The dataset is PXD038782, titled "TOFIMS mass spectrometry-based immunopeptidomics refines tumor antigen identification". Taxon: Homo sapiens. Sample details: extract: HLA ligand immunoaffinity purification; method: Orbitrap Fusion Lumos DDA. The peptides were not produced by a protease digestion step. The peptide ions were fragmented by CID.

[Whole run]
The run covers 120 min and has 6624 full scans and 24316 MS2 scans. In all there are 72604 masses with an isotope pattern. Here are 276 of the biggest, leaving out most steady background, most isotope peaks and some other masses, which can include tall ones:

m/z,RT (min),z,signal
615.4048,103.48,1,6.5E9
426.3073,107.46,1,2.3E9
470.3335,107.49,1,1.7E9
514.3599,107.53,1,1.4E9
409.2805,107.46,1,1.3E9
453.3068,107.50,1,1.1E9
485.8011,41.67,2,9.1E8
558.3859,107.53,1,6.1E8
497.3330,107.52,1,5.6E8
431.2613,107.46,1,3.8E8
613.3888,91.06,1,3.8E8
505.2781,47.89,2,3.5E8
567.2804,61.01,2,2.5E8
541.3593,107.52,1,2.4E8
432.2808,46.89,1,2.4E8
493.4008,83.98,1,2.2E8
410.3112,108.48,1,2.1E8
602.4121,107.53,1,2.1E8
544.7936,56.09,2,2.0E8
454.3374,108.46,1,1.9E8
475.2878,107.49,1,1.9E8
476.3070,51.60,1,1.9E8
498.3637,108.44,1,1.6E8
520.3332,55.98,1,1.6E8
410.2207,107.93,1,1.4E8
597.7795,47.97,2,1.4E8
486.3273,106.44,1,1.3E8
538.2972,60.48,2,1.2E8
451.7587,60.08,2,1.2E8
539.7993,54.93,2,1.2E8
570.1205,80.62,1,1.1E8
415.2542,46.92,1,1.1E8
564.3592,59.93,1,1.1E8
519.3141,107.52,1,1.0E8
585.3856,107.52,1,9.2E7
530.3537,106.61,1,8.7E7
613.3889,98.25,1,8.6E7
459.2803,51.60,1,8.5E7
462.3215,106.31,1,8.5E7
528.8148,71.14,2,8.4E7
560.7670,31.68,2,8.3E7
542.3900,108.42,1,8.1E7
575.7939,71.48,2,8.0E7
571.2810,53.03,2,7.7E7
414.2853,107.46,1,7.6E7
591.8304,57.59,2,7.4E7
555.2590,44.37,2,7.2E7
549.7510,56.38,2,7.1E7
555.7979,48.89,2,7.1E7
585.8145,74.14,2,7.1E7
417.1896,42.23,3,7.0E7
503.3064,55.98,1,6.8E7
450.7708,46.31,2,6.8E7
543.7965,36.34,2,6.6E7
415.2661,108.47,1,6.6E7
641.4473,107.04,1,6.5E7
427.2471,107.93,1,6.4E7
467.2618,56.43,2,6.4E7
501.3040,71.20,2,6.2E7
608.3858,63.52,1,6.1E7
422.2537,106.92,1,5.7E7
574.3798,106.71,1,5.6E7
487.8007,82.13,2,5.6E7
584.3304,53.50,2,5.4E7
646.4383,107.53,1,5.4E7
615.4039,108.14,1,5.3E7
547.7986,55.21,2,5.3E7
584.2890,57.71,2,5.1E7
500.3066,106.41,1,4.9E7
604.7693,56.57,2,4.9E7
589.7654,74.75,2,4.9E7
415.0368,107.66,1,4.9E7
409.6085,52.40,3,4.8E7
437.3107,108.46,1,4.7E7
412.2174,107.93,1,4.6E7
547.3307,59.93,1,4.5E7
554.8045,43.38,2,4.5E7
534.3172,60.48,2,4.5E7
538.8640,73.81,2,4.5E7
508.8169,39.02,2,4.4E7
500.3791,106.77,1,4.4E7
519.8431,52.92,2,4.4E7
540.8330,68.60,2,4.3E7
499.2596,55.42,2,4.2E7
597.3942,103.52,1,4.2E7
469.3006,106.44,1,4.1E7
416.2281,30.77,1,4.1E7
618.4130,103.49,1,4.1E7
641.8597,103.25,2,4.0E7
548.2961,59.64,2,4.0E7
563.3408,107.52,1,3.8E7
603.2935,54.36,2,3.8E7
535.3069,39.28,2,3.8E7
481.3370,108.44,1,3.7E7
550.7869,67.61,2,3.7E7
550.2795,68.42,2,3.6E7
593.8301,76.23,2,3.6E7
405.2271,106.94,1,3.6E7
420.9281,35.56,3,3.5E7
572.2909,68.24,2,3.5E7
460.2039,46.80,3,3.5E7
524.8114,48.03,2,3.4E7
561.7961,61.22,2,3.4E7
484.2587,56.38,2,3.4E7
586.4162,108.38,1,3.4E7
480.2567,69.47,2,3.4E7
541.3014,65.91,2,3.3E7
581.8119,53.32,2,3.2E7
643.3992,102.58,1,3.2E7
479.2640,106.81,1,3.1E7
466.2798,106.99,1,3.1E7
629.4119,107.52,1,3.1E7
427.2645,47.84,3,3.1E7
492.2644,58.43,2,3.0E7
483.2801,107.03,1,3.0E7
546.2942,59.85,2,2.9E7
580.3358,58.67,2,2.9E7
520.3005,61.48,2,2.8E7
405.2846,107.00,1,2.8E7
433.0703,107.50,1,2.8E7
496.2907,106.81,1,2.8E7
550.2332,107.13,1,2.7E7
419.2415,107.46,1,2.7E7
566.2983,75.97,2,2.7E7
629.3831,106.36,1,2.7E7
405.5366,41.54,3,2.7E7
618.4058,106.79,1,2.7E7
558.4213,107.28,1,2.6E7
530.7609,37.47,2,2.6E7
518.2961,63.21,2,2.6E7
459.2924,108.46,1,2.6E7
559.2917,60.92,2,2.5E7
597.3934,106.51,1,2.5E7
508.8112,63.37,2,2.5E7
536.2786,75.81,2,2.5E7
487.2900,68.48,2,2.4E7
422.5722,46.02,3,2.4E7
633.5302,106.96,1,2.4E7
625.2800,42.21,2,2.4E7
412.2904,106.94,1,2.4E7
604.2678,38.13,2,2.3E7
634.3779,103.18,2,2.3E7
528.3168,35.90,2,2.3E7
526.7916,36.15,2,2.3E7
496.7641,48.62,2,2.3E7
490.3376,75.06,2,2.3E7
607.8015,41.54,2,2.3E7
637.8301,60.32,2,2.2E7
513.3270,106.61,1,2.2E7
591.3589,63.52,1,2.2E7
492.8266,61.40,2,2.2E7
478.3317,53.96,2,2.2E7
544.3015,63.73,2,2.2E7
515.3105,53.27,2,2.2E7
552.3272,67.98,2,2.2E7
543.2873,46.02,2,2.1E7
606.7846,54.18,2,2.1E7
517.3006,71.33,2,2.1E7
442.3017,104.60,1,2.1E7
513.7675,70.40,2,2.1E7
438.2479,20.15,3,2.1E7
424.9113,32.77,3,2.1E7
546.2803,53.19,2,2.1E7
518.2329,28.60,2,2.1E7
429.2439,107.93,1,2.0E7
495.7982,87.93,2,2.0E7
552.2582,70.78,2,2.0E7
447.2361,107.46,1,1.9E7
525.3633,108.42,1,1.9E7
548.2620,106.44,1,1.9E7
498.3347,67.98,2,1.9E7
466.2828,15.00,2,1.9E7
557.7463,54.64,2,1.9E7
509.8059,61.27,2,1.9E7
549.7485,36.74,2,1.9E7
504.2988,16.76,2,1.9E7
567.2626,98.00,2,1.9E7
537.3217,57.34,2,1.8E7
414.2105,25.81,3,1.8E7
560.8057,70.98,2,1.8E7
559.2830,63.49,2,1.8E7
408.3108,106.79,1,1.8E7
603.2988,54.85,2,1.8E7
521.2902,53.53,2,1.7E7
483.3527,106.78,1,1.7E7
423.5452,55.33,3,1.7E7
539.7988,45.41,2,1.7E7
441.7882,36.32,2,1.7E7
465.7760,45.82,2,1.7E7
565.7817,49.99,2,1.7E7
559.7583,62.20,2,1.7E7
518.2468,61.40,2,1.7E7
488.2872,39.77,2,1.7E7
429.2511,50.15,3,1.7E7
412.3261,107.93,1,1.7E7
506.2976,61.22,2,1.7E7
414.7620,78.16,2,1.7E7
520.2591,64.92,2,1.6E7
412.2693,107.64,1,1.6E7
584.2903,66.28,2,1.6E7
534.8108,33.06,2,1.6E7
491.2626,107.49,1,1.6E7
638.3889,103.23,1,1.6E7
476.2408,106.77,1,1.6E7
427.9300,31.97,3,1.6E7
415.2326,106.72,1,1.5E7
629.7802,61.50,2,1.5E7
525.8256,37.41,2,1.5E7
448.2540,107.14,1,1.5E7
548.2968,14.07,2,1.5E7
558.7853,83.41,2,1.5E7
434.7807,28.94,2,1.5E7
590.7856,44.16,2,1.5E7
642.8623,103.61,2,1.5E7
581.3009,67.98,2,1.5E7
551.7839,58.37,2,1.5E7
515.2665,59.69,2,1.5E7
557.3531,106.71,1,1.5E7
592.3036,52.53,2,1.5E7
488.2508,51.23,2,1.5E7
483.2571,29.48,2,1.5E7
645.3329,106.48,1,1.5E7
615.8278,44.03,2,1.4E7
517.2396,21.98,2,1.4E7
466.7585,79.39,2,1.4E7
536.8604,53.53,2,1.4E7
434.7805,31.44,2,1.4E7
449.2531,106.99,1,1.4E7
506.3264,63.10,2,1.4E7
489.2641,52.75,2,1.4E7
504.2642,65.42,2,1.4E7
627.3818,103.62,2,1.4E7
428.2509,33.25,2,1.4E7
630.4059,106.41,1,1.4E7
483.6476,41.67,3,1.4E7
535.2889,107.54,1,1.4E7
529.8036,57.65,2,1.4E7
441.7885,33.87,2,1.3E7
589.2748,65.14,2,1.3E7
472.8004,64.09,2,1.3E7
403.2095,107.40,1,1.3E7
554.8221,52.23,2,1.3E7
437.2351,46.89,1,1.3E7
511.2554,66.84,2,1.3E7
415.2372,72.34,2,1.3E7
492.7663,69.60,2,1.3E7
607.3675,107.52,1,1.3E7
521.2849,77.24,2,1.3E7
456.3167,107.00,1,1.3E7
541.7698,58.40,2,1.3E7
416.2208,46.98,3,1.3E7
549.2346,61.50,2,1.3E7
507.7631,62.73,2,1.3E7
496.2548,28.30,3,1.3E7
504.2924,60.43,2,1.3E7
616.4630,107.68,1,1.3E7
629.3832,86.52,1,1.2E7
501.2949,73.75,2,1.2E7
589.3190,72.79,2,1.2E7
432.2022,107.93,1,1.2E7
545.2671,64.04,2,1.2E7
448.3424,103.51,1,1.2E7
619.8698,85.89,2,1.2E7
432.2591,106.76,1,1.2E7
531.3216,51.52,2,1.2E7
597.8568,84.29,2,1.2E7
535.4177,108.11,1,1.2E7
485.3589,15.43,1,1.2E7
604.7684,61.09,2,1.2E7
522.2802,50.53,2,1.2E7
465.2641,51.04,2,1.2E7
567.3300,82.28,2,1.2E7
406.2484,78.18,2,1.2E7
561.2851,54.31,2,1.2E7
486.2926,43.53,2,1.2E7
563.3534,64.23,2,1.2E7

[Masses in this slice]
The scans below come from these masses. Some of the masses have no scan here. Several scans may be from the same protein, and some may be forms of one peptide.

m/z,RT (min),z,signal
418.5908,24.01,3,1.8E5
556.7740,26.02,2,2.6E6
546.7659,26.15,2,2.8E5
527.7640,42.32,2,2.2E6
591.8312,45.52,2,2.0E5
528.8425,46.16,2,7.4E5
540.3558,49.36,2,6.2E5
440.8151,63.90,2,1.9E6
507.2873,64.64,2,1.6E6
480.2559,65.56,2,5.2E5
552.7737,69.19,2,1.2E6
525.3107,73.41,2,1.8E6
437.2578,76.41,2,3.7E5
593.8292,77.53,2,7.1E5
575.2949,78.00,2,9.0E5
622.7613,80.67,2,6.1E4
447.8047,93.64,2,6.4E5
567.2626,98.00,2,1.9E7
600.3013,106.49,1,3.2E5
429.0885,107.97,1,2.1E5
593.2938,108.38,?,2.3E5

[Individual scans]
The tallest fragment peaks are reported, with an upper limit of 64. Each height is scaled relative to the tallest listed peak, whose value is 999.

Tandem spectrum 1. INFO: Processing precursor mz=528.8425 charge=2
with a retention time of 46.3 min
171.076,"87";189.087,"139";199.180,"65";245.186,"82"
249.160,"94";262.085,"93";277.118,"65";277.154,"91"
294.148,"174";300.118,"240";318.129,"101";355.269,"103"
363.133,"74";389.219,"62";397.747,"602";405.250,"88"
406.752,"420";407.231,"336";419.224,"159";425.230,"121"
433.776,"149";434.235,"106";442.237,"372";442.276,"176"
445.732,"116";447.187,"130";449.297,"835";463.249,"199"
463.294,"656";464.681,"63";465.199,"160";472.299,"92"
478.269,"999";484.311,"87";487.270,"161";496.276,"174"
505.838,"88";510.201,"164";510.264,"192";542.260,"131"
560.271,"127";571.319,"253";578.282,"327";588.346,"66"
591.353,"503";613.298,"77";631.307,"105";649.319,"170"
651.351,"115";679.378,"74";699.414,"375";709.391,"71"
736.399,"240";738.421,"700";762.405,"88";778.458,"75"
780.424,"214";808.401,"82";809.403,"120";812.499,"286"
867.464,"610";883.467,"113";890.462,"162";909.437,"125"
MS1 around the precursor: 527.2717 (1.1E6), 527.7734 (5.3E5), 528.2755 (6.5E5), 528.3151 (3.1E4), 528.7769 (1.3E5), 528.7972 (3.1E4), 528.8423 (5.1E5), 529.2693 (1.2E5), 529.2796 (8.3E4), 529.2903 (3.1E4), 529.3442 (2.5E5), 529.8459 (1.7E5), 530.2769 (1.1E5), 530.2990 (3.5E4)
Peptide call: RSVVEKLIL
Confidence in the match: 0.95
Peak labels: y2 (245.186), internal-KLI (355.269), b7-H2O^2+ (397.747), b7^2+ (406.752), b4 (442.276), b8^2+ (463.294), internal-EKLI (484.311), b5 (571.319), b6 (699.414), b7 (812.499)
Apparently also in the isolation window: STEFLALM[Oxidation]K [z=2] - b2 (189.087), y2 (294.148), b3 (318.129), y3 (407.231), b4 (465.199), y4 (478.269), b5 (578.282), y5 (591.353), b6 (649.319), y6 (738.421), b7 (762.405), y7 (867.464), b8 (909.437)

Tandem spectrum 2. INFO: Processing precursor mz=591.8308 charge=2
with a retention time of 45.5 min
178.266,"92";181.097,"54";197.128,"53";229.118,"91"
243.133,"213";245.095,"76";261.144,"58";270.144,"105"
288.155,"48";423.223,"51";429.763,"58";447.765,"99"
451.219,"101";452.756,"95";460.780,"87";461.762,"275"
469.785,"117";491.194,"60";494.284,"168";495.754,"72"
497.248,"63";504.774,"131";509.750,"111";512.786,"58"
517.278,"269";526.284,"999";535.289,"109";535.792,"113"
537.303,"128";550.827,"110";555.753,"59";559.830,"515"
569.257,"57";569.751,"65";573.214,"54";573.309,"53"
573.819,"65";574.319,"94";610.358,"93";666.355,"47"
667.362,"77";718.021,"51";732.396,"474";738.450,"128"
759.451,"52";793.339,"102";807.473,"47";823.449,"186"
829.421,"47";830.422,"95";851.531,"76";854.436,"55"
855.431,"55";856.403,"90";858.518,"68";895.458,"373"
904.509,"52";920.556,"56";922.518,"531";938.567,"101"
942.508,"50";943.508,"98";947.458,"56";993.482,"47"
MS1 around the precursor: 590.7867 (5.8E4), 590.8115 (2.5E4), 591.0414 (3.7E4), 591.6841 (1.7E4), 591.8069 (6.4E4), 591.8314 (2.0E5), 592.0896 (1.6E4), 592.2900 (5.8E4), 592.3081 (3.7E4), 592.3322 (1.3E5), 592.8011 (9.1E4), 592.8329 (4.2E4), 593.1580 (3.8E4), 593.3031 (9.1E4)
Peptide call: M[Oxidation]PSLKHIVEL
Confidence in the match: 0.99
Peak labels: b2-CH4SO (181.097), internal-VE (229.118), y2-H2O (243.133), b2 (245.095), y2 (261.144), b8-H2O^2+ (452.756), y8-H2O^2+ (460.780), b8^2+ (461.762), y8^2+ (469.785), b9-H2O^2+ (517.278), b9^2+ (526.284), prec-CH4SO^2+ (559.830), b5 (573.309), y5 (610.358), y6 (738.450), b7-CH4SO (759.451), b7 (823.449), y7 (851.531), b8-CH4SO (858.518), b8-H2O (904.509), y8-H2O (920.556), b8 (922.518), y8 (938.567)

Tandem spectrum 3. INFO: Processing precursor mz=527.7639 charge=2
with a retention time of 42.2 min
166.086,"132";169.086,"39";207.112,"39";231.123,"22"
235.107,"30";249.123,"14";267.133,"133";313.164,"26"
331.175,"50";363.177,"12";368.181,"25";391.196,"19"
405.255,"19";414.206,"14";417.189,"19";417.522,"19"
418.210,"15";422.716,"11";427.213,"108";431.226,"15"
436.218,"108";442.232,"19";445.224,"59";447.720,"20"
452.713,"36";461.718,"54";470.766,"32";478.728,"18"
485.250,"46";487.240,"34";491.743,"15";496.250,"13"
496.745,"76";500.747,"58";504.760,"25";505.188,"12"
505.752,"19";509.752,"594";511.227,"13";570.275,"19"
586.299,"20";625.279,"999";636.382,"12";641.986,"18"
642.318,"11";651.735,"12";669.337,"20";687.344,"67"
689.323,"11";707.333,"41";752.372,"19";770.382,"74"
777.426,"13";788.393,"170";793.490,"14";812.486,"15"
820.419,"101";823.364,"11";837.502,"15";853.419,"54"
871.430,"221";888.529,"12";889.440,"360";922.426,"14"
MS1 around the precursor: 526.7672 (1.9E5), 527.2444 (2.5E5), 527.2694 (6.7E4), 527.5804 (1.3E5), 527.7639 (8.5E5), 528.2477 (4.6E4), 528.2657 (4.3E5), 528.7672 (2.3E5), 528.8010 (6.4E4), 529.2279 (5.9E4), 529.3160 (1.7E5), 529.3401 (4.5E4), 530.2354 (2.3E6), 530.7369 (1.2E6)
Peptide call: AYLHTTTTF
Confidence in the match: 0.99
Peak labels: y1 (166.086), a2 (207.112), b2 (235.107), y2-H2O (249.123), y2 (267.133), y3 (368.181), b8-H2O^2+ (436.218), b8^2+ (445.224), b4 (485.250), y5 (570.275), b5 (586.299), b6-H2O (669.337), b6 (687.344), y6-H2O (689.323), y6 (707.333), b7-H2O (770.382), b7 (788.393), y7 (820.419), b8-H2O (871.430), b8 (889.440)

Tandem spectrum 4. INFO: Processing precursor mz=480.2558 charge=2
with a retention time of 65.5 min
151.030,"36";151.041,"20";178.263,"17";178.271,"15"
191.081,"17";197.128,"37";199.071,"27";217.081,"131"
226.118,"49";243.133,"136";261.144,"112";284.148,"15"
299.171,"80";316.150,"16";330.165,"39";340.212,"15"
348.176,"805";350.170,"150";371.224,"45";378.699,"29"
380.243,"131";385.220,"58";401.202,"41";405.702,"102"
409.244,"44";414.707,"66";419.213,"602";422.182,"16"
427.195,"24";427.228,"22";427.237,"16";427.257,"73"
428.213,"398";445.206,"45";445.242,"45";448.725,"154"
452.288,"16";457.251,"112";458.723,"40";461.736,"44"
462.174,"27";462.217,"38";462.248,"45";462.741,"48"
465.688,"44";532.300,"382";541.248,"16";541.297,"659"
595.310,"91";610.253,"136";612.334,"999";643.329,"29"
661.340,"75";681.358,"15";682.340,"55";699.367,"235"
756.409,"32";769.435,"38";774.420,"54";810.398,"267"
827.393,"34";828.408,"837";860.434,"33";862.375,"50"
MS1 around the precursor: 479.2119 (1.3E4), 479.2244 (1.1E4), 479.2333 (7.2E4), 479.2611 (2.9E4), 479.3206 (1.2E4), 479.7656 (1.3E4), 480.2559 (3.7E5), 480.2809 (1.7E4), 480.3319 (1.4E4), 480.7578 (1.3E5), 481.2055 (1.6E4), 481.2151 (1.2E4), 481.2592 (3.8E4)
Peptide call: NALEIASEI
Confidence in the match: 0.99
Peak labels: internal-SE-H2O (199.071), internal-SE (217.081), y2-H2O (243.133), y2 (261.144), b3 (299.171), y3-H2O (330.165), y3 (348.176), y4-H2O (401.202), y4 (419.213), internal-ALEI (427.257), b4 (428.213), y5 (532.300), b5 (541.297), b6-NH3 (595.310), b6 (612.334), y6-H2O (643.329), y6 (661.340), b7-H2O (681.358), b7-NH3 (682.340), b7 (699.367), y7-H2O (756.409), y7 (774.420), b8-H2O (810.398), b8 (828.408)

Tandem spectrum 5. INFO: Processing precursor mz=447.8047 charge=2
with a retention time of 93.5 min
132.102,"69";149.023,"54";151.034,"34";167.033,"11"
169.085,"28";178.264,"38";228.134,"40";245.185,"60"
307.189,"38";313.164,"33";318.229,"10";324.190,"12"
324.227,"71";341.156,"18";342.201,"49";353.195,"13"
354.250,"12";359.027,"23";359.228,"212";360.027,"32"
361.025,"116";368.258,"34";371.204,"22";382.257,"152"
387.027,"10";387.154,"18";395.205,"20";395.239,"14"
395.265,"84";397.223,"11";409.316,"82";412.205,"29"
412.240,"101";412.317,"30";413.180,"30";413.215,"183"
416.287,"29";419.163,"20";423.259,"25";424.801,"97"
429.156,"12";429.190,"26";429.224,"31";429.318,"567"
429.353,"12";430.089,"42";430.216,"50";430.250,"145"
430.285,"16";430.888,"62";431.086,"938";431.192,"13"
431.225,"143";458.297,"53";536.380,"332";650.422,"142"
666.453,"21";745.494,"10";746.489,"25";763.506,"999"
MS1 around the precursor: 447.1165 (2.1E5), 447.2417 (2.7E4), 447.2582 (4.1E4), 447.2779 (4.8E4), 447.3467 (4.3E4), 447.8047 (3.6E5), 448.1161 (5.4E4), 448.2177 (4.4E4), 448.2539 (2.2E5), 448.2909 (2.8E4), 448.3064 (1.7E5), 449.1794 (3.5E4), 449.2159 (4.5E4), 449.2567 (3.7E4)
Peptide call: LPLIVNLI
Confidence in the match: 0.85
Alternatives: LPILVNII, 0.15
I/L variants: identical fragment masses.
Peak labels for the leading candidate: y1 (132.102), y2 (245.185), b3 (324.227), y3-NH3 (342.201), y3 (359.228), y4 (458.297), b5 (536.380), b6 (650.422), b7-H2O (745.494), b7 (763.506)

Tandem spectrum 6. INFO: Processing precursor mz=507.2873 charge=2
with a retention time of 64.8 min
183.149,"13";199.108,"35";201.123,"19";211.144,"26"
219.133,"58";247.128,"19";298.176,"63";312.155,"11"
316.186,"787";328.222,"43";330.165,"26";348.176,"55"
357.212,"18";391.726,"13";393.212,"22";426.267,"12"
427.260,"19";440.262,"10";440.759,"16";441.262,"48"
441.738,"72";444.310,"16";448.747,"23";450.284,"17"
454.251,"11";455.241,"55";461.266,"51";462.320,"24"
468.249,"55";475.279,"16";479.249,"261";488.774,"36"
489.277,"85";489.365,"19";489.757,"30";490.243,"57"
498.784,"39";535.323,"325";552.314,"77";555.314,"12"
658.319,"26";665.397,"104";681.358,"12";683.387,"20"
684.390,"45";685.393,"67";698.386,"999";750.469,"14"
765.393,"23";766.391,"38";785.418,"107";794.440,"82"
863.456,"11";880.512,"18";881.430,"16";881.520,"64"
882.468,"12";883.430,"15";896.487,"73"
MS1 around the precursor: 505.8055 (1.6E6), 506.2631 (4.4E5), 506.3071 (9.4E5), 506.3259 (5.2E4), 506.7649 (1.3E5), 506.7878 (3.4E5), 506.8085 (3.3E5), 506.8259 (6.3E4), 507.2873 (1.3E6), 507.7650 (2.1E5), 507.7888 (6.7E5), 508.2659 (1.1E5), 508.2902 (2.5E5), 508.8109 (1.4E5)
Peptide call: LPPNLYPTV
Confidence in the match: 0.99
Peak labels: a2 (183.149), internal-PT (199.108), y2-H2O (201.123), b2 (211.144), y2 (219.133), y3-H2O (298.176), y3 (316.186), y4 (479.249), b5 (535.323), b6-NH3 (681.358), b6 (698.386), y7-H2O (785.418), y8-H2O (882.468), b8 (896.487)

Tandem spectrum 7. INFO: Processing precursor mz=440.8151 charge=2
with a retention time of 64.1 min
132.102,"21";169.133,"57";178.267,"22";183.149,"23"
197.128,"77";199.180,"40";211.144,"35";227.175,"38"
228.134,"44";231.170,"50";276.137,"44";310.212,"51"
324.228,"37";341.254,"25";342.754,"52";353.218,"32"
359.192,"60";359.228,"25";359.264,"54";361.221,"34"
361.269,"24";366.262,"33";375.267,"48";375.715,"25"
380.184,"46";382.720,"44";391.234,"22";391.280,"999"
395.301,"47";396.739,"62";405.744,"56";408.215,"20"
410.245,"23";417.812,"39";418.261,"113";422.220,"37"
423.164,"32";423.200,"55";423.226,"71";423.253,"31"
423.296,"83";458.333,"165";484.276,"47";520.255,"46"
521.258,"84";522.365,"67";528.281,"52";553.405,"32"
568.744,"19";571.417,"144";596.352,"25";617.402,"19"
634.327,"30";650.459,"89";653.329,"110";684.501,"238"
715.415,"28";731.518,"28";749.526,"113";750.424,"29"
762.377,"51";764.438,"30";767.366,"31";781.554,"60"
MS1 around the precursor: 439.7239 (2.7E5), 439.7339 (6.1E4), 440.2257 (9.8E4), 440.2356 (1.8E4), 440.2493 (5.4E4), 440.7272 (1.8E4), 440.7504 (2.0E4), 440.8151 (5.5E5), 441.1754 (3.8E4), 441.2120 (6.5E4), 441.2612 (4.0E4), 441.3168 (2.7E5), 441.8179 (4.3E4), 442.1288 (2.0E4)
Peptide call: VPLLVKVI
Confidence in the match: 0.99
Peak labels: y1 (132.102), a2 (169.133), internal-PL-CO (183.149), b2 (197.128), internal-LL-CO (199.180), internal-PL (211.144), internal-LL (227.175), y2 (231.170), b3 (310.212), internal-PLL (324.228), y3-H2O (341.254), y6^2+ (342.754), y3 (359.264), b7-H2O^2+ (366.262), b7^2+ (375.267), y7^2+ (391.280), a4 (395.301), b4 (423.296), y4 (458.333), b5 (522.365), y5 (571.417), b6 (650.459), y6 (684.501), b7-H2O (731.518), b7 (749.526), y7 (781.554)

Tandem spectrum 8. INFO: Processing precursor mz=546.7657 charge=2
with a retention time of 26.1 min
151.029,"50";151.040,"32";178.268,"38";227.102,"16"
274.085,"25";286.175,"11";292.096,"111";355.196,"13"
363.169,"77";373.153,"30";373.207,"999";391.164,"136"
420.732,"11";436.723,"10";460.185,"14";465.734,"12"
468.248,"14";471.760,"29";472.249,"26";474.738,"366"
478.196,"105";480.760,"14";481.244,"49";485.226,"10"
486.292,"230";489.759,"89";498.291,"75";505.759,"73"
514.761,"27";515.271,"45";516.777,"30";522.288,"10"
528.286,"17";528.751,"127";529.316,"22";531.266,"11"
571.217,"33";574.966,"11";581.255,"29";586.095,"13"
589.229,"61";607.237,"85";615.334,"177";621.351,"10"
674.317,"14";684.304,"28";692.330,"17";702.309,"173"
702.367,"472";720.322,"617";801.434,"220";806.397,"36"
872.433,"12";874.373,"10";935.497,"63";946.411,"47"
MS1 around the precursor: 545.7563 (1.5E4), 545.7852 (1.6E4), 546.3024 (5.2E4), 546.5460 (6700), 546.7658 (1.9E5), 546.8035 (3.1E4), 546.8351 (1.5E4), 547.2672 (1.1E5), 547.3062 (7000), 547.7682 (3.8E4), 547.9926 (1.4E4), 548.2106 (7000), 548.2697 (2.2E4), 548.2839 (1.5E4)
Peptide call: GSM[Oxidation]VSEIPEK
Confidence in the match: 0.99
Peak labels: internal-PE (227.102), b3-H2O (274.085), b3 (292.096), y3-H2O (355.196), a4 (363.169), b4-H2O (373.153), y3 (373.207), b4 (391.164), b5-H2O (460.185), y8-H2O^2+ (465.734), y8^2+ (474.738), b5 (478.196), y4 (486.292), b6-H2O (589.229), b6 (607.237), y5 (615.334), a7 (692.330), b7-H2O (702.309), y6 (702.367), b7 (720.322), y7 (801.434), b9 (946.411)

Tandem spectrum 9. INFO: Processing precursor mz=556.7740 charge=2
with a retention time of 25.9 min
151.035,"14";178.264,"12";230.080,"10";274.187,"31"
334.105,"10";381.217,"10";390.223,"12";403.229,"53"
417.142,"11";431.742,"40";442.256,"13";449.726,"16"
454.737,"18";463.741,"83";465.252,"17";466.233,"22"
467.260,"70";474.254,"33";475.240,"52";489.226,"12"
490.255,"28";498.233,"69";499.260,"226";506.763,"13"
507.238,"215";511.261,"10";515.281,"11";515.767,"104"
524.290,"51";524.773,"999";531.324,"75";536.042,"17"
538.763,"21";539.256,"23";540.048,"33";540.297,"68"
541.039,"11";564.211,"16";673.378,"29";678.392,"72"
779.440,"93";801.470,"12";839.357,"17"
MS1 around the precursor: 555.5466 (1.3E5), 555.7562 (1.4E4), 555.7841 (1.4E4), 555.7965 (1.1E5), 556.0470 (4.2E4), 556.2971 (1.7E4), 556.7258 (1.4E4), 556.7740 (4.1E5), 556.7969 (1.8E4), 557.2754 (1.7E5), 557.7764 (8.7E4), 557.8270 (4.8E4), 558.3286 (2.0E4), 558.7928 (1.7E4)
Peptide call: DAM[Oxidation]TFKERV
Confidence in the match: 0.99
Peak labels: y2 (274.187), b3 (334.105), y6-H2O^2+ (381.217), y6^2+ (390.223), y3 (403.229), b4-H2O (417.142), y7-CH4SO^2+ (431.742), y7-H2O^2+ (454.737), y7^2+ (463.741), y8-CH4SO^2+ (467.260), b8-H2O^2+ (489.226), y8-H2O^2+ (490.255), b8^2+ (498.233), y8^2+ (499.260), prec-CH4SO^2+ (524.773), y4 (531.324), b5-H2O (564.211), y5 (678.392), y6 (779.440), b7 (839.357)

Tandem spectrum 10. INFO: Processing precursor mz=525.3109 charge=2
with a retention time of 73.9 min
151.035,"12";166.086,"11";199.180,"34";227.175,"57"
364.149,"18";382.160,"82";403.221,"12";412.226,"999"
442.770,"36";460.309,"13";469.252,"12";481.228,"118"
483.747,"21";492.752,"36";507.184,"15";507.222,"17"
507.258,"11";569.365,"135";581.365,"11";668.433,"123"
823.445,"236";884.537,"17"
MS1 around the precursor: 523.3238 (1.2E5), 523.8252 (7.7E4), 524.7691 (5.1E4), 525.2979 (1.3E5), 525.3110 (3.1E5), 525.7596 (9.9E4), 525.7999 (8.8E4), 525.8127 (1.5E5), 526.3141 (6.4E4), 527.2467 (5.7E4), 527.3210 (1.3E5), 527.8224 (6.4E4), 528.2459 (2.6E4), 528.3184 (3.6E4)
Peptide call: ILPGSLFRF
Confidence in the match: 0.90
Peak labels: y1 (166.086), a2 (199.180), b2 (227.175), y7-H2O^2+ (403.221), y7^2+ (412.226), b8^2+ (442.770), y3 (469.252), b6 (581.365), y7 (823.445), b8 (884.537)
Apparently also in the isolation window: ITQLIVESF [z=2] - y3 (382.160), y4 (481.228), b5 (569.365), b6 (668.433)

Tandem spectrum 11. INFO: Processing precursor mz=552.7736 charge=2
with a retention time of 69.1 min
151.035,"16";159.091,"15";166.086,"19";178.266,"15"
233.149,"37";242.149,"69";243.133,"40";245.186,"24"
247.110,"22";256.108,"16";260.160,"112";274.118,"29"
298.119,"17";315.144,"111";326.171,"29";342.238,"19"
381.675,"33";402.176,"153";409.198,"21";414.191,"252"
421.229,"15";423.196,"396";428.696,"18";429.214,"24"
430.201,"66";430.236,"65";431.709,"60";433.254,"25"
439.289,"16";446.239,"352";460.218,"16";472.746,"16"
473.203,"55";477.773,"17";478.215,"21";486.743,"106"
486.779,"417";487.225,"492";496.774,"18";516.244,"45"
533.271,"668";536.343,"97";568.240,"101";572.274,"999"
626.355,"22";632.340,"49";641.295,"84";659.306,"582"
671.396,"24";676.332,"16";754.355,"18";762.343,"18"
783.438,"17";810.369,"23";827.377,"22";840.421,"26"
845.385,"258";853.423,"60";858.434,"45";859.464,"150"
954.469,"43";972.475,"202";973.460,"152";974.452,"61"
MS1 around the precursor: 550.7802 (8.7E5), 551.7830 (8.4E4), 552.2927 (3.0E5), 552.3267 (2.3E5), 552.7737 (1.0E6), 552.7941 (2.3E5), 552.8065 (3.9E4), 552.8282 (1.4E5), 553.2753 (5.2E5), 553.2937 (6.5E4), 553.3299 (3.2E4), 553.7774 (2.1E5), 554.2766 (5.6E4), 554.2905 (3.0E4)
Peptide call: VM[Oxidation]PEVSWQL
Confidence in the match: 0.99
Peak labels: immonium W (159.091), y2-H2O (242.149), y2-NH3 (243.133), b2 (247.110), internal-SW-H2O (256.108), y2 (260.160), internal-SW (274.118), internal-WQ (315.144), internal-PEV (326.171), internal-SWQ (402.176), y3-NH3 (429.214), y3 (446.239), b4 (473.203), y4-NH3 (516.244), y4 (533.271), b5 (572.274), y5 (632.340), b6-H2O (641.295), b6 (659.306), b7-H2O (827.377), y7-H2O (840.421), b7 (845.385), y7 (858.434)
Apparently also in the isolation window: YPYGSPPPLI [z=2] - y2 (245.186), y3 (342.238), y4 (439.289), y5 (536.343), b5 (568.240), b7 (762.343), b9 (972.475)

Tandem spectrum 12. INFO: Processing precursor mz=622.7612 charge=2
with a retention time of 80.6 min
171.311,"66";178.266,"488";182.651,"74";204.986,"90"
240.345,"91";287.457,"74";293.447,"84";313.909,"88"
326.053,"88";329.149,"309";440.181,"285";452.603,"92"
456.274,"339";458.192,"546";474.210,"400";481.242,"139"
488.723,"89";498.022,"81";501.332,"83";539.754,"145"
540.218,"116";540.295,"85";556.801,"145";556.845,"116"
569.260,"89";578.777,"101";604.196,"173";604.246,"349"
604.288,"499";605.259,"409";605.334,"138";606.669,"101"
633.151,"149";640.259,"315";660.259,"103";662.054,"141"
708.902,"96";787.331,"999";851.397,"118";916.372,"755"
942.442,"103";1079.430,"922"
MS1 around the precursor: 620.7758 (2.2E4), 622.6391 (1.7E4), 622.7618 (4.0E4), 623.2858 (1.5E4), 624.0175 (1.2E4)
Peptide call: PYSEYFEYF
Confidence in the match: 0.99
Peak labels: y2 (329.149), y3-H2O (440.181), y3 (458.192), y4 (605.259), b5 (640.259), b6 (787.331), b7 (916.372), b8 (1079.430)

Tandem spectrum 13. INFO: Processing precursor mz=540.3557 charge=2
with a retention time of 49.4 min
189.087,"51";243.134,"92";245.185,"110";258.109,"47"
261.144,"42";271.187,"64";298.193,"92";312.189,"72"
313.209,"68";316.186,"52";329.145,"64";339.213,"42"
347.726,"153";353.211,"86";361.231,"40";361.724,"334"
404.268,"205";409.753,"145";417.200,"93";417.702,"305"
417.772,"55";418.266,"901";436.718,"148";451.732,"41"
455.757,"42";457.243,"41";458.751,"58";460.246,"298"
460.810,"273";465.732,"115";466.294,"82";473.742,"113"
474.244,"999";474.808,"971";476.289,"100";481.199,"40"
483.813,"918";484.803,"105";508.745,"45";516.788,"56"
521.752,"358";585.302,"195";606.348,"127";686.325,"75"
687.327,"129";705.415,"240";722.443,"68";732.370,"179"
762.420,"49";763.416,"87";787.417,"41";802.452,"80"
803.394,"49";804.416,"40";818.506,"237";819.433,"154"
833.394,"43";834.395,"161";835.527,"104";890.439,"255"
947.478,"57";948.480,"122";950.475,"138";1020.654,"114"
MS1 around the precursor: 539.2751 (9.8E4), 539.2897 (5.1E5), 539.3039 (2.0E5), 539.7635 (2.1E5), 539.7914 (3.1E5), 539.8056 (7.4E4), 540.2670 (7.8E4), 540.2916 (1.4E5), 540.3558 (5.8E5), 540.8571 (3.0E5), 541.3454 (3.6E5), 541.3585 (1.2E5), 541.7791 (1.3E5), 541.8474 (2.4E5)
Peptide call: RRPNVVLLL
Confidence in the match: 0.98
Peak labels: y2 (245.185), b5^2+ (312.189), b2 (313.209), b6-NH3^2+ (353.211), b6^2+ (361.724), b7-NH3^2+ (409.753), b7^2+ (418.266), b8-NH3^2+ (466.294), b8^2+ (474.808), b5-NH3 (606.348), b6-NH3 (705.415), b6 (722.443), b7-NH3 (818.506), b7 (835.527)

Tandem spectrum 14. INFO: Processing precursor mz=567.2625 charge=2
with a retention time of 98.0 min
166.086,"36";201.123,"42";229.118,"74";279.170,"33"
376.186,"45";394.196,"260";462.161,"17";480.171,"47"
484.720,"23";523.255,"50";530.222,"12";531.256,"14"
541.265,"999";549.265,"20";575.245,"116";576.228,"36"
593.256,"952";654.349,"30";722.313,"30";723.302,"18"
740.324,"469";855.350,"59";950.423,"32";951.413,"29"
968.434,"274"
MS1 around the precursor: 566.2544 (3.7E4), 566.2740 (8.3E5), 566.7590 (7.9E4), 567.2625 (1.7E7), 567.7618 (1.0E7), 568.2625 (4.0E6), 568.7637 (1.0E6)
Peptide call: SYNDIFDLF
Confidence in the match: 0.99
Peak labels: y1 (166.086), internal-DI-CO (201.123), internal-DI (229.118), y2 (279.170), y3-H2O (376.186), y3 (394.196), b4-H2O (462.161), b4 (480.171), y4-H2O (523.255), y4 (541.265), b5-H2O (575.245), b5-NH3 (576.228), b5 (593.256), y5 (654.349), b6-H2O (722.313), b6-NH3 (723.302), b6 (740.324), b7 (855.350), b8-H2O (950.423), b8-NH3 (951.413), b8 (968.434)

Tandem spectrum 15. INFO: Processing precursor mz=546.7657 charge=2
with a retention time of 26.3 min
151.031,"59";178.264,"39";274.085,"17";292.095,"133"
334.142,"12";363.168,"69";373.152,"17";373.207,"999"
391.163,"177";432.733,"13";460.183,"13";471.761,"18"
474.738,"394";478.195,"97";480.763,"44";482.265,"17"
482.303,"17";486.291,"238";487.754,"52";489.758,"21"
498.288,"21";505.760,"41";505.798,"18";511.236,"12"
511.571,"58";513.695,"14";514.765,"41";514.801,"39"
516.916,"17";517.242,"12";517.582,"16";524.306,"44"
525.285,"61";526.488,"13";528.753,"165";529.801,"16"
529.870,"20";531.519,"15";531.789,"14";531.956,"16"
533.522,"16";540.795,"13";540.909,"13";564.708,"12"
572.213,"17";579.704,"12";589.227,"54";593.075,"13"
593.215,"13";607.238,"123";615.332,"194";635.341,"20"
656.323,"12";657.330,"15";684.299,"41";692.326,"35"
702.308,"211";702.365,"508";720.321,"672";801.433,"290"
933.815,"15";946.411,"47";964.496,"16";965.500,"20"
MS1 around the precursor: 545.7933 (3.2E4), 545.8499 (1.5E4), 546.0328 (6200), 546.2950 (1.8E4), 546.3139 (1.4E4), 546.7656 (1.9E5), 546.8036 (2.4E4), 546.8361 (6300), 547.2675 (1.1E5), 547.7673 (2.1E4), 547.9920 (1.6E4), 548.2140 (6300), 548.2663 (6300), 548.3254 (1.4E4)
Same precursor as scan 8 and at about the same time. The peaks in common include scan 8's b7, b9, y3, y4, y5, y6, y7 and y8^2+.
Peptide call: GSM[Oxidation]VSEIPEK
Confidence in the match: 0.99
Peak labels: b3-H2O (274.085), b3 (292.095), internal-SM[Oxidation]V (334.142), a4 (363.168), b4-H2O (373.152), y3 (373.207), b4 (391.163), b5-H2O (460.183), y8^2+ (474.738), b5 (478.195), y4 (486.291), prec-CH4SO^2+ (514.765), b6-H2O (589.227), b6 (607.238), y5 (615.332), b7-CH4SO (656.323), a7 (692.326), b7-H2O (702.308), y6 (702.365), b7 (720.321), y7 (801.433), b9 (946.411)

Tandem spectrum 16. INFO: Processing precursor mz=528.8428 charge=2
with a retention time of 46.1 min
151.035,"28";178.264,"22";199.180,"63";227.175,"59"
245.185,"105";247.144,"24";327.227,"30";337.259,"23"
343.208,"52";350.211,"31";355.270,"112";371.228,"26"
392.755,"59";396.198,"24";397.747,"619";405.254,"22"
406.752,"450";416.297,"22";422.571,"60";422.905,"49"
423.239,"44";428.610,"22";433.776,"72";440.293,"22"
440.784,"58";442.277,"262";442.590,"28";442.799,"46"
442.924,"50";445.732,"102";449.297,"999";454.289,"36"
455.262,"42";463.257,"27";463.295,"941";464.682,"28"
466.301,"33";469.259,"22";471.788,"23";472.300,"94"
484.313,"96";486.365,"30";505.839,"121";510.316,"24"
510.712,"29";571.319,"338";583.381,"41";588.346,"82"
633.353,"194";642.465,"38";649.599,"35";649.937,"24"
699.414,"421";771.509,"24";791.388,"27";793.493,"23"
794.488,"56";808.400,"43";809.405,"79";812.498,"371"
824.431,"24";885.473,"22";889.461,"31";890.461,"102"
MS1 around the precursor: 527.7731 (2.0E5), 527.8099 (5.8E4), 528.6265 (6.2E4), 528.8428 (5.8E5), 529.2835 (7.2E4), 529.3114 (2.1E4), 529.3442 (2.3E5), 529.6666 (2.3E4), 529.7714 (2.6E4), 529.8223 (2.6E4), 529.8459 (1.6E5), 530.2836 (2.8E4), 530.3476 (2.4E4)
Same precursor as scan 1 and at about the same time. Shared peaks include scan 1's b4, b5, b6, b7, b7^2+, b8^2+ and y2.
Peptide call: RSVVEKLIL
Confidence in the match: 0.95
Peak labels: y2-H2O (227.175), y2 (245.185), b3 (343.208), b6^2+ (350.211), internal-KLI (355.270), internal-EKL (371.228), b7-H2O^2+ (397.747), b7^2+ (406.752), b4 (442.277), b8-H2O^2+ (454.289), b8^2+ (463.295), internal-EKLI (484.313), y4 (486.365), b5 (571.319), b6 (699.414), b7-H2O (794.488), b7 (812.498)

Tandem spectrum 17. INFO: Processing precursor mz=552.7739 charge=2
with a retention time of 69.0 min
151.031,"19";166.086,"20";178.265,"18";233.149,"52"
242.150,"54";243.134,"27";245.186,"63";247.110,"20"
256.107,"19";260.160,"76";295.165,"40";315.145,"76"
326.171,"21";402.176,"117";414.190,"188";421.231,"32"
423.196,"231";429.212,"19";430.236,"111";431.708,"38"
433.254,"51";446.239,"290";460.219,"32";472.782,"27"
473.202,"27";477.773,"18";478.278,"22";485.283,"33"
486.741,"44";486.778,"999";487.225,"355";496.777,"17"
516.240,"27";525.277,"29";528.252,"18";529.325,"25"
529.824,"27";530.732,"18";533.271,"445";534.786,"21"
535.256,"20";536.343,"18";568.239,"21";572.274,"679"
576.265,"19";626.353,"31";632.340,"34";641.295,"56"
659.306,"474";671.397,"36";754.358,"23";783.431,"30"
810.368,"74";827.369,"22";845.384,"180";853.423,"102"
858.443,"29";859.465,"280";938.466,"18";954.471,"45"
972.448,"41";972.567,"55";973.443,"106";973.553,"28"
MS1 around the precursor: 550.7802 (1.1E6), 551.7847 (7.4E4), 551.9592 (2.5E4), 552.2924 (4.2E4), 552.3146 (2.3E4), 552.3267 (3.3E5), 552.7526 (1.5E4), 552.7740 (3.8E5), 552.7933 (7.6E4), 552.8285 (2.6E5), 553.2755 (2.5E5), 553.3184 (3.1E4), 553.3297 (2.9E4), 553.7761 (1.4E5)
The same precursor as scan 11 and at about the same time. Shared peaks include scan 11's b4, b5, b6, b7, y2, y3, y4 and y5.
Peptide call: VM[Oxidation]PEVSWQL
Confidence in the match: 0.99
Peak labels: y2-H2O (242.150), y2-NH3 (243.134), b2 (247.110), y2 (260.160), internal-WQ (315.145), internal-PEV (326.171), internal-SWQ (402.176), y3-NH3 (429.212), y3 (446.239), b4 (473.202), y4-NH3 (516.240), y4 (533.271), b5 (572.274), y5 (632.340), b6-H2O (641.295), b6 (659.306), b7-H2O (827.369), b7 (845.384), b8 (973.443)

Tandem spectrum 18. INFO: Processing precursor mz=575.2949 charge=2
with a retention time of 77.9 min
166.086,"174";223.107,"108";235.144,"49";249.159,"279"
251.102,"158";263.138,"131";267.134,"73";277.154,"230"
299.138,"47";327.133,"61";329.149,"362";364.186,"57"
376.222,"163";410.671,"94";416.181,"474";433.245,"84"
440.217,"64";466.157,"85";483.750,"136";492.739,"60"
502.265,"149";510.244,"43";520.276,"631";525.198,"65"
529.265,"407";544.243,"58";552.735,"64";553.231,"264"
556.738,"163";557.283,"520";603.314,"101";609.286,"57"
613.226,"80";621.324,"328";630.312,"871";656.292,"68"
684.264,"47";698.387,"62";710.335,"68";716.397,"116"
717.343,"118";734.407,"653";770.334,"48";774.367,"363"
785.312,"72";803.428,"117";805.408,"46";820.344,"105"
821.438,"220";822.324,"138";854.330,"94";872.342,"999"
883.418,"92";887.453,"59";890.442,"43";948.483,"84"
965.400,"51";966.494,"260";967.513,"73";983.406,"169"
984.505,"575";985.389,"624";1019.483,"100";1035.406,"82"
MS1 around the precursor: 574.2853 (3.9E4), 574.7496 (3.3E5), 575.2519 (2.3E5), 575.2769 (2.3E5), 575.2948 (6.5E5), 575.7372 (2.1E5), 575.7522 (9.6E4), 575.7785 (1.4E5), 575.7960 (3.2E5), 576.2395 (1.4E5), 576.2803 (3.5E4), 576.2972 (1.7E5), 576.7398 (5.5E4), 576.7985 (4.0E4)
Peptide call: VYIGSTLSYF
Confidence in the match: 0.99
Peak labels: y1 (166.086), internal-SY-CO (223.107), a2 (235.144), internal-YI-CO (249.159), internal-SY (251.102), b2 (263.138), internal-YI (277.154), y2 (329.149), internal-LSY (364.186), b3 (376.222), y3 (416.181), b4 (433.245), b5-H2O (502.265), b5 (520.276), y4 (529.265), b6-H2O (603.314), b6 (621.324), y5 (630.312), b7-H2O (716.397), y6 (717.343), b7 (734.407), y7 (774.367), b8-H2O (803.428), b8 (821.438), y8 (887.453), b9-H2O (966.494), b9 (984.505)
Apparently also in the isolation window: YYLTDNLTF [z=2] - y2 (267.134), b2 (327.133), b3 (440.217), y5 (609.286), b5 (656.292), y6 (710.335), b6 (770.334), b7 (883.418)

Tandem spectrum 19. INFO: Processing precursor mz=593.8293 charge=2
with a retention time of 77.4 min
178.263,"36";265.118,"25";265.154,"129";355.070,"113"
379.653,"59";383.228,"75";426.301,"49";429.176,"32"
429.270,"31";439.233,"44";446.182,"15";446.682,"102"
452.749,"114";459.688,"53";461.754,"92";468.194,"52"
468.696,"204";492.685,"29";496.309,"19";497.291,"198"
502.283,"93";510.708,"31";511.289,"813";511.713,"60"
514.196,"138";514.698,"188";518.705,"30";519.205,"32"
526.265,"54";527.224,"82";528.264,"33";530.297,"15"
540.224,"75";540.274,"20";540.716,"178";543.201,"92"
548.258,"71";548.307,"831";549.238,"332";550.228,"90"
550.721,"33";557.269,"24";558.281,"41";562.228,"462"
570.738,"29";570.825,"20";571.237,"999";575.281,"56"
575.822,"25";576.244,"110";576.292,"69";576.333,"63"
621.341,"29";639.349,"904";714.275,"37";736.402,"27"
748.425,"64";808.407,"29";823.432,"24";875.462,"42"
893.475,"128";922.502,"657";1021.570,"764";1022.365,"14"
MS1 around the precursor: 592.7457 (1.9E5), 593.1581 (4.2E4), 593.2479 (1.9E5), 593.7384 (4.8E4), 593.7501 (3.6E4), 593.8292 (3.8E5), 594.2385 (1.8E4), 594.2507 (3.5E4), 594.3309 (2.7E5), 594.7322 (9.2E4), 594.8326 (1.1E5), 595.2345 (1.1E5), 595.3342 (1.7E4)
Peptide call: KYFSLPSVVF
Confidence in the match: 0.99
Peak labels: y2 (265.154), internal-PSVV (383.228), b3 (439.233), b8-H2O^2+ (452.749), b8^2+ (461.754), b9-H2O^2+ (502.283), b9^2+ (511.289), b4 (526.265), y5-H2O (530.297), y5 (548.307), b5-H2O (621.341), b5 (639.349), b6 (736.402), y7 (748.425), b7 (823.432), b8 (922.502), b9 (1021.570)

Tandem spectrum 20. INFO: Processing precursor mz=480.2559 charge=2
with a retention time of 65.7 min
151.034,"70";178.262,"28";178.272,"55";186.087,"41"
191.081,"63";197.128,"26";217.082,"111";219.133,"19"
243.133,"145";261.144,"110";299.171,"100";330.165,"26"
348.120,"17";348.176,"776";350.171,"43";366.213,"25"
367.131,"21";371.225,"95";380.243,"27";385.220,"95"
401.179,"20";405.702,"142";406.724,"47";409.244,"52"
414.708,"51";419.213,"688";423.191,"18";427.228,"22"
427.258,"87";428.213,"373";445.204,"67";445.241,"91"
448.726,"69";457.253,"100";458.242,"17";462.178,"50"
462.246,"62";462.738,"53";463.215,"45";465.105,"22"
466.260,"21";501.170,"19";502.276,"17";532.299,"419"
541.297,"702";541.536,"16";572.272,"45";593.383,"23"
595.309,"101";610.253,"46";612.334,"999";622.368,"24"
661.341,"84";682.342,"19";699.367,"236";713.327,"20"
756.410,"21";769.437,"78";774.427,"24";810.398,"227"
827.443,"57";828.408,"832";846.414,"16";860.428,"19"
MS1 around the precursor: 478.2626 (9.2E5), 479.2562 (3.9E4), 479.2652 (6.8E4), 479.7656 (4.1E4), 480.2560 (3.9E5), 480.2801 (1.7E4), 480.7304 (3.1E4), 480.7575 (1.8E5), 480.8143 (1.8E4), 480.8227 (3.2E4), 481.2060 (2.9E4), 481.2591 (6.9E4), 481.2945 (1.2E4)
The same precursor as scan 4 and at about the same time. Recurring here: scan 4's b7, b8, y2, y3, y4, y5, y6 and y7.
Peptide call: NALEIASEI
Confidence in the match: 0.99
Peak labels: b2 (186.087), internal-SE (217.082), y2-H2O (243.133), y2 (261.144), b3 (299.171), y3-H2O (330.165), y3 (348.176), y4 (419.213), b4 (428.213), y5 (532.299), b5 (541.297), b6-NH3 (595.309), b6 (612.334), y6 (661.341), b7-NH3 (682.342), b7 (699.367), y7-H2O (756.410), y7 (774.427), b8-H2O (810.398), y8-H2O (827.443), b8 (828.408)

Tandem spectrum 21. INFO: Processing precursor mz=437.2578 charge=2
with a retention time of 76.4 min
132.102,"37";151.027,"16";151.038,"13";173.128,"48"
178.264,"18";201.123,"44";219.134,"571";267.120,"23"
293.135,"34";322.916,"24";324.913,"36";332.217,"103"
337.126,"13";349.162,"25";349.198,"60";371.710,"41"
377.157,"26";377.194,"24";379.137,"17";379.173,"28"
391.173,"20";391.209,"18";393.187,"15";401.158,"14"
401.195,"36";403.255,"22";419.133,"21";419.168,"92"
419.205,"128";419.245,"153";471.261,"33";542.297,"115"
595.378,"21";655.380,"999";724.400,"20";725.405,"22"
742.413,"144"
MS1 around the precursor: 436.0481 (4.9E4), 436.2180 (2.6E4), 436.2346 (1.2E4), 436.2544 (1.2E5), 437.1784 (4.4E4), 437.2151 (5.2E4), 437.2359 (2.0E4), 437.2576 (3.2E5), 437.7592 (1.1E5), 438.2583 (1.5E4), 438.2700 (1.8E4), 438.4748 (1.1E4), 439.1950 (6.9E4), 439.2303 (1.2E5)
Peptide call: YPPLAISL
Confidence in the match: 0.95
Peak labels: y1 (132.102), y2-H2O (201.123), y2 (219.134), y3 (332.217), y4 (403.255), b4 (471.261), b5 (542.297), y6-H2O (595.378), b6 (655.380), b7-H2O (724.400), b7 (742.413)

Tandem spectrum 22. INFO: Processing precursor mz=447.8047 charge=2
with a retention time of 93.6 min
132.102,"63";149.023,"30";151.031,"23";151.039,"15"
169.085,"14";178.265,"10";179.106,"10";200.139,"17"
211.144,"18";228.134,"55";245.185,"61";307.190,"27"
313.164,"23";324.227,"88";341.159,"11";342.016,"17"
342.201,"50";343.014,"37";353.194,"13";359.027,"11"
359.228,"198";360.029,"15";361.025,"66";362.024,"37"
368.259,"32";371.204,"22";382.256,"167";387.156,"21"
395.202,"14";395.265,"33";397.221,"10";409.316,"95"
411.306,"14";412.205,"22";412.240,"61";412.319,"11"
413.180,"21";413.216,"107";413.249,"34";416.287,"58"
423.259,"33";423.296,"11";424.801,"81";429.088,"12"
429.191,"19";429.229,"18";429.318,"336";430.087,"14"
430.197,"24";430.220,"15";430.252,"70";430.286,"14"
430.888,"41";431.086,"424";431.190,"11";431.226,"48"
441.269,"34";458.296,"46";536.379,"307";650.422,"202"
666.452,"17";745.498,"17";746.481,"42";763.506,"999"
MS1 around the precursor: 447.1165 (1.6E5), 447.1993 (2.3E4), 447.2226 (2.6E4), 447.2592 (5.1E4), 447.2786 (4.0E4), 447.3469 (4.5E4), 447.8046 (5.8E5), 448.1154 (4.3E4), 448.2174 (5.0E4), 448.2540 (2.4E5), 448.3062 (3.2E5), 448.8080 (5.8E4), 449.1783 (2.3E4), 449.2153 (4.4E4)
Same precursor as scan 5 and at about the same time. Recurring here: scan 5's b3, b5, b6, b7, y1, y2, y3 and y4.
Peptide call: LPLIVNLI
Confidence in the match: 0.85
Alternatives: LPILVNII, 0.15
I/L variants: identical fragment masses.
Peak labels for the leading candidate: y1 (132.102), internal-NL-CO (200.139), b2 (211.144), internal-NL (228.134), y2 (245.185), b3 (324.227), y3-NH3 (342.201), y3 (359.228), internal-PLIV (423.296), y4-NH3 (441.269), y4 (458.296), b5 (536.379), b6 (650.422), b7-H2O (745.498), b7-NH3 (746.481), b7 (763.506)

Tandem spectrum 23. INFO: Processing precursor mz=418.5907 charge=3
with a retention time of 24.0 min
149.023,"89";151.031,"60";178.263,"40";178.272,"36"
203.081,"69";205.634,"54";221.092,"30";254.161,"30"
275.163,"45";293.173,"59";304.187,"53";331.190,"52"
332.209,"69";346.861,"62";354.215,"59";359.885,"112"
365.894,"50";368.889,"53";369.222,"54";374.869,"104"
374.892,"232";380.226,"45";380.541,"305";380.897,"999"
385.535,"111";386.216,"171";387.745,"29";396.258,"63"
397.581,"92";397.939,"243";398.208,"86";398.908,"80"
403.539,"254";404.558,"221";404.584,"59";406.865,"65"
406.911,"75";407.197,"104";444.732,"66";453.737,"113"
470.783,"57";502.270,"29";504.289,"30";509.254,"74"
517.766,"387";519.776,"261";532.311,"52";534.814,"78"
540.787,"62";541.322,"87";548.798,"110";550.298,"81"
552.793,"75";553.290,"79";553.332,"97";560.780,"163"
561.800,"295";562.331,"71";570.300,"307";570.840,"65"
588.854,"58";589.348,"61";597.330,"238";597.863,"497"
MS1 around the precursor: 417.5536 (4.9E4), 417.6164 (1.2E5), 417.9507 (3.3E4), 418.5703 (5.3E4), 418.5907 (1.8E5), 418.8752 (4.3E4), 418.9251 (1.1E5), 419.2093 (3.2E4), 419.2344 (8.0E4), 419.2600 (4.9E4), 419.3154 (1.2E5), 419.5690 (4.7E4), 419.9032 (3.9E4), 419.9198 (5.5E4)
Peptide call: RPRPRKPSFL
Confidence in the match: 0.85
Peak labels: b3^2+ (205.634), b2 (254.161), b5^2+ (332.209), b6-NH3^2+ (387.745), b6^2+ (396.258), b9-NH3^2+ (553.332)

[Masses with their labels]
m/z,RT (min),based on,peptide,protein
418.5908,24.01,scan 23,RPRPRKPSFL,ABCC3
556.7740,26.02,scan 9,DAM[Oxidation]TFKERV,UGT1A9 (or a close relative)
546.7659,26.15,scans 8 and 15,GSM[Oxidation]VSEIPEK,UGT1A9 (or a close relative)
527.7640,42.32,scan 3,AYLHTTTTF,ABCC3
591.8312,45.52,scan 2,M[Oxidation]PSLKHIVEL,RANBP6
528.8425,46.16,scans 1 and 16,RSVVEKLIL,UGT1A9
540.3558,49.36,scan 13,RRPNVVLLL,GNS
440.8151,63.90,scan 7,VPLLVKVI,RANBP6
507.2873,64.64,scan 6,LPPNLYPTV,RANBP9
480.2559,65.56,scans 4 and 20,NALEIASEI,UGT1A9 (or a close relative)
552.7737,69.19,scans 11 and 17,VM[Oxidation]PEVSWQL,UGT1A9 (or a close relative)
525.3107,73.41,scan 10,ILPGSLFRF,MARCHF7
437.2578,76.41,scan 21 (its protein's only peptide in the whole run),YPPLAISL,CUX1 (rests on one peptide)
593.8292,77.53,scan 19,KYFSLPSVVF,UGT1A9 (or a close relative)
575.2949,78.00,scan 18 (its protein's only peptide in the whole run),VYIGSTLSYF,P2RX7 (rests on one peptide)
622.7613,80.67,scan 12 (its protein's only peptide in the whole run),PYSEYFEYF,HDAC3 (rests on one peptide)
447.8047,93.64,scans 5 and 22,LPLIVNLI,RANBP6 (or a close relative)
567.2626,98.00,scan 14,SYNDIFDLF,UGT1A9
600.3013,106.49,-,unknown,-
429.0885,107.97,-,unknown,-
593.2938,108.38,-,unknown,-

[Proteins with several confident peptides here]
- Scans 1, 4, 8, 9, 11, 14, 15, 16, 17, 19 and 20: 7 peptides of UDP-glucuronosyltransferase 1A9 (UGT1A9, O60656). These scans cover residues 42-50, 58-66, 112-120, 159-168, 199-207, 226-234 and 305-314 of its 530 residues. 5 of the peptides could also come from a close relative.
- Scans 2, 5, 7 and 22: 3 peptides of Ran-binding protein 6 (RANBP6, O60518). These scans cover residues 543-552, 873-880 and 956-963 of its 1105 residues. 1 of the peptides could also come from a close relative.
- Scans 3 and 23: 2 peptides of ATP-binding cassette sub-family C member 3 (ABCC3, O15438). These scans cover residues 291-300 and 529-537 of its 1527 residues.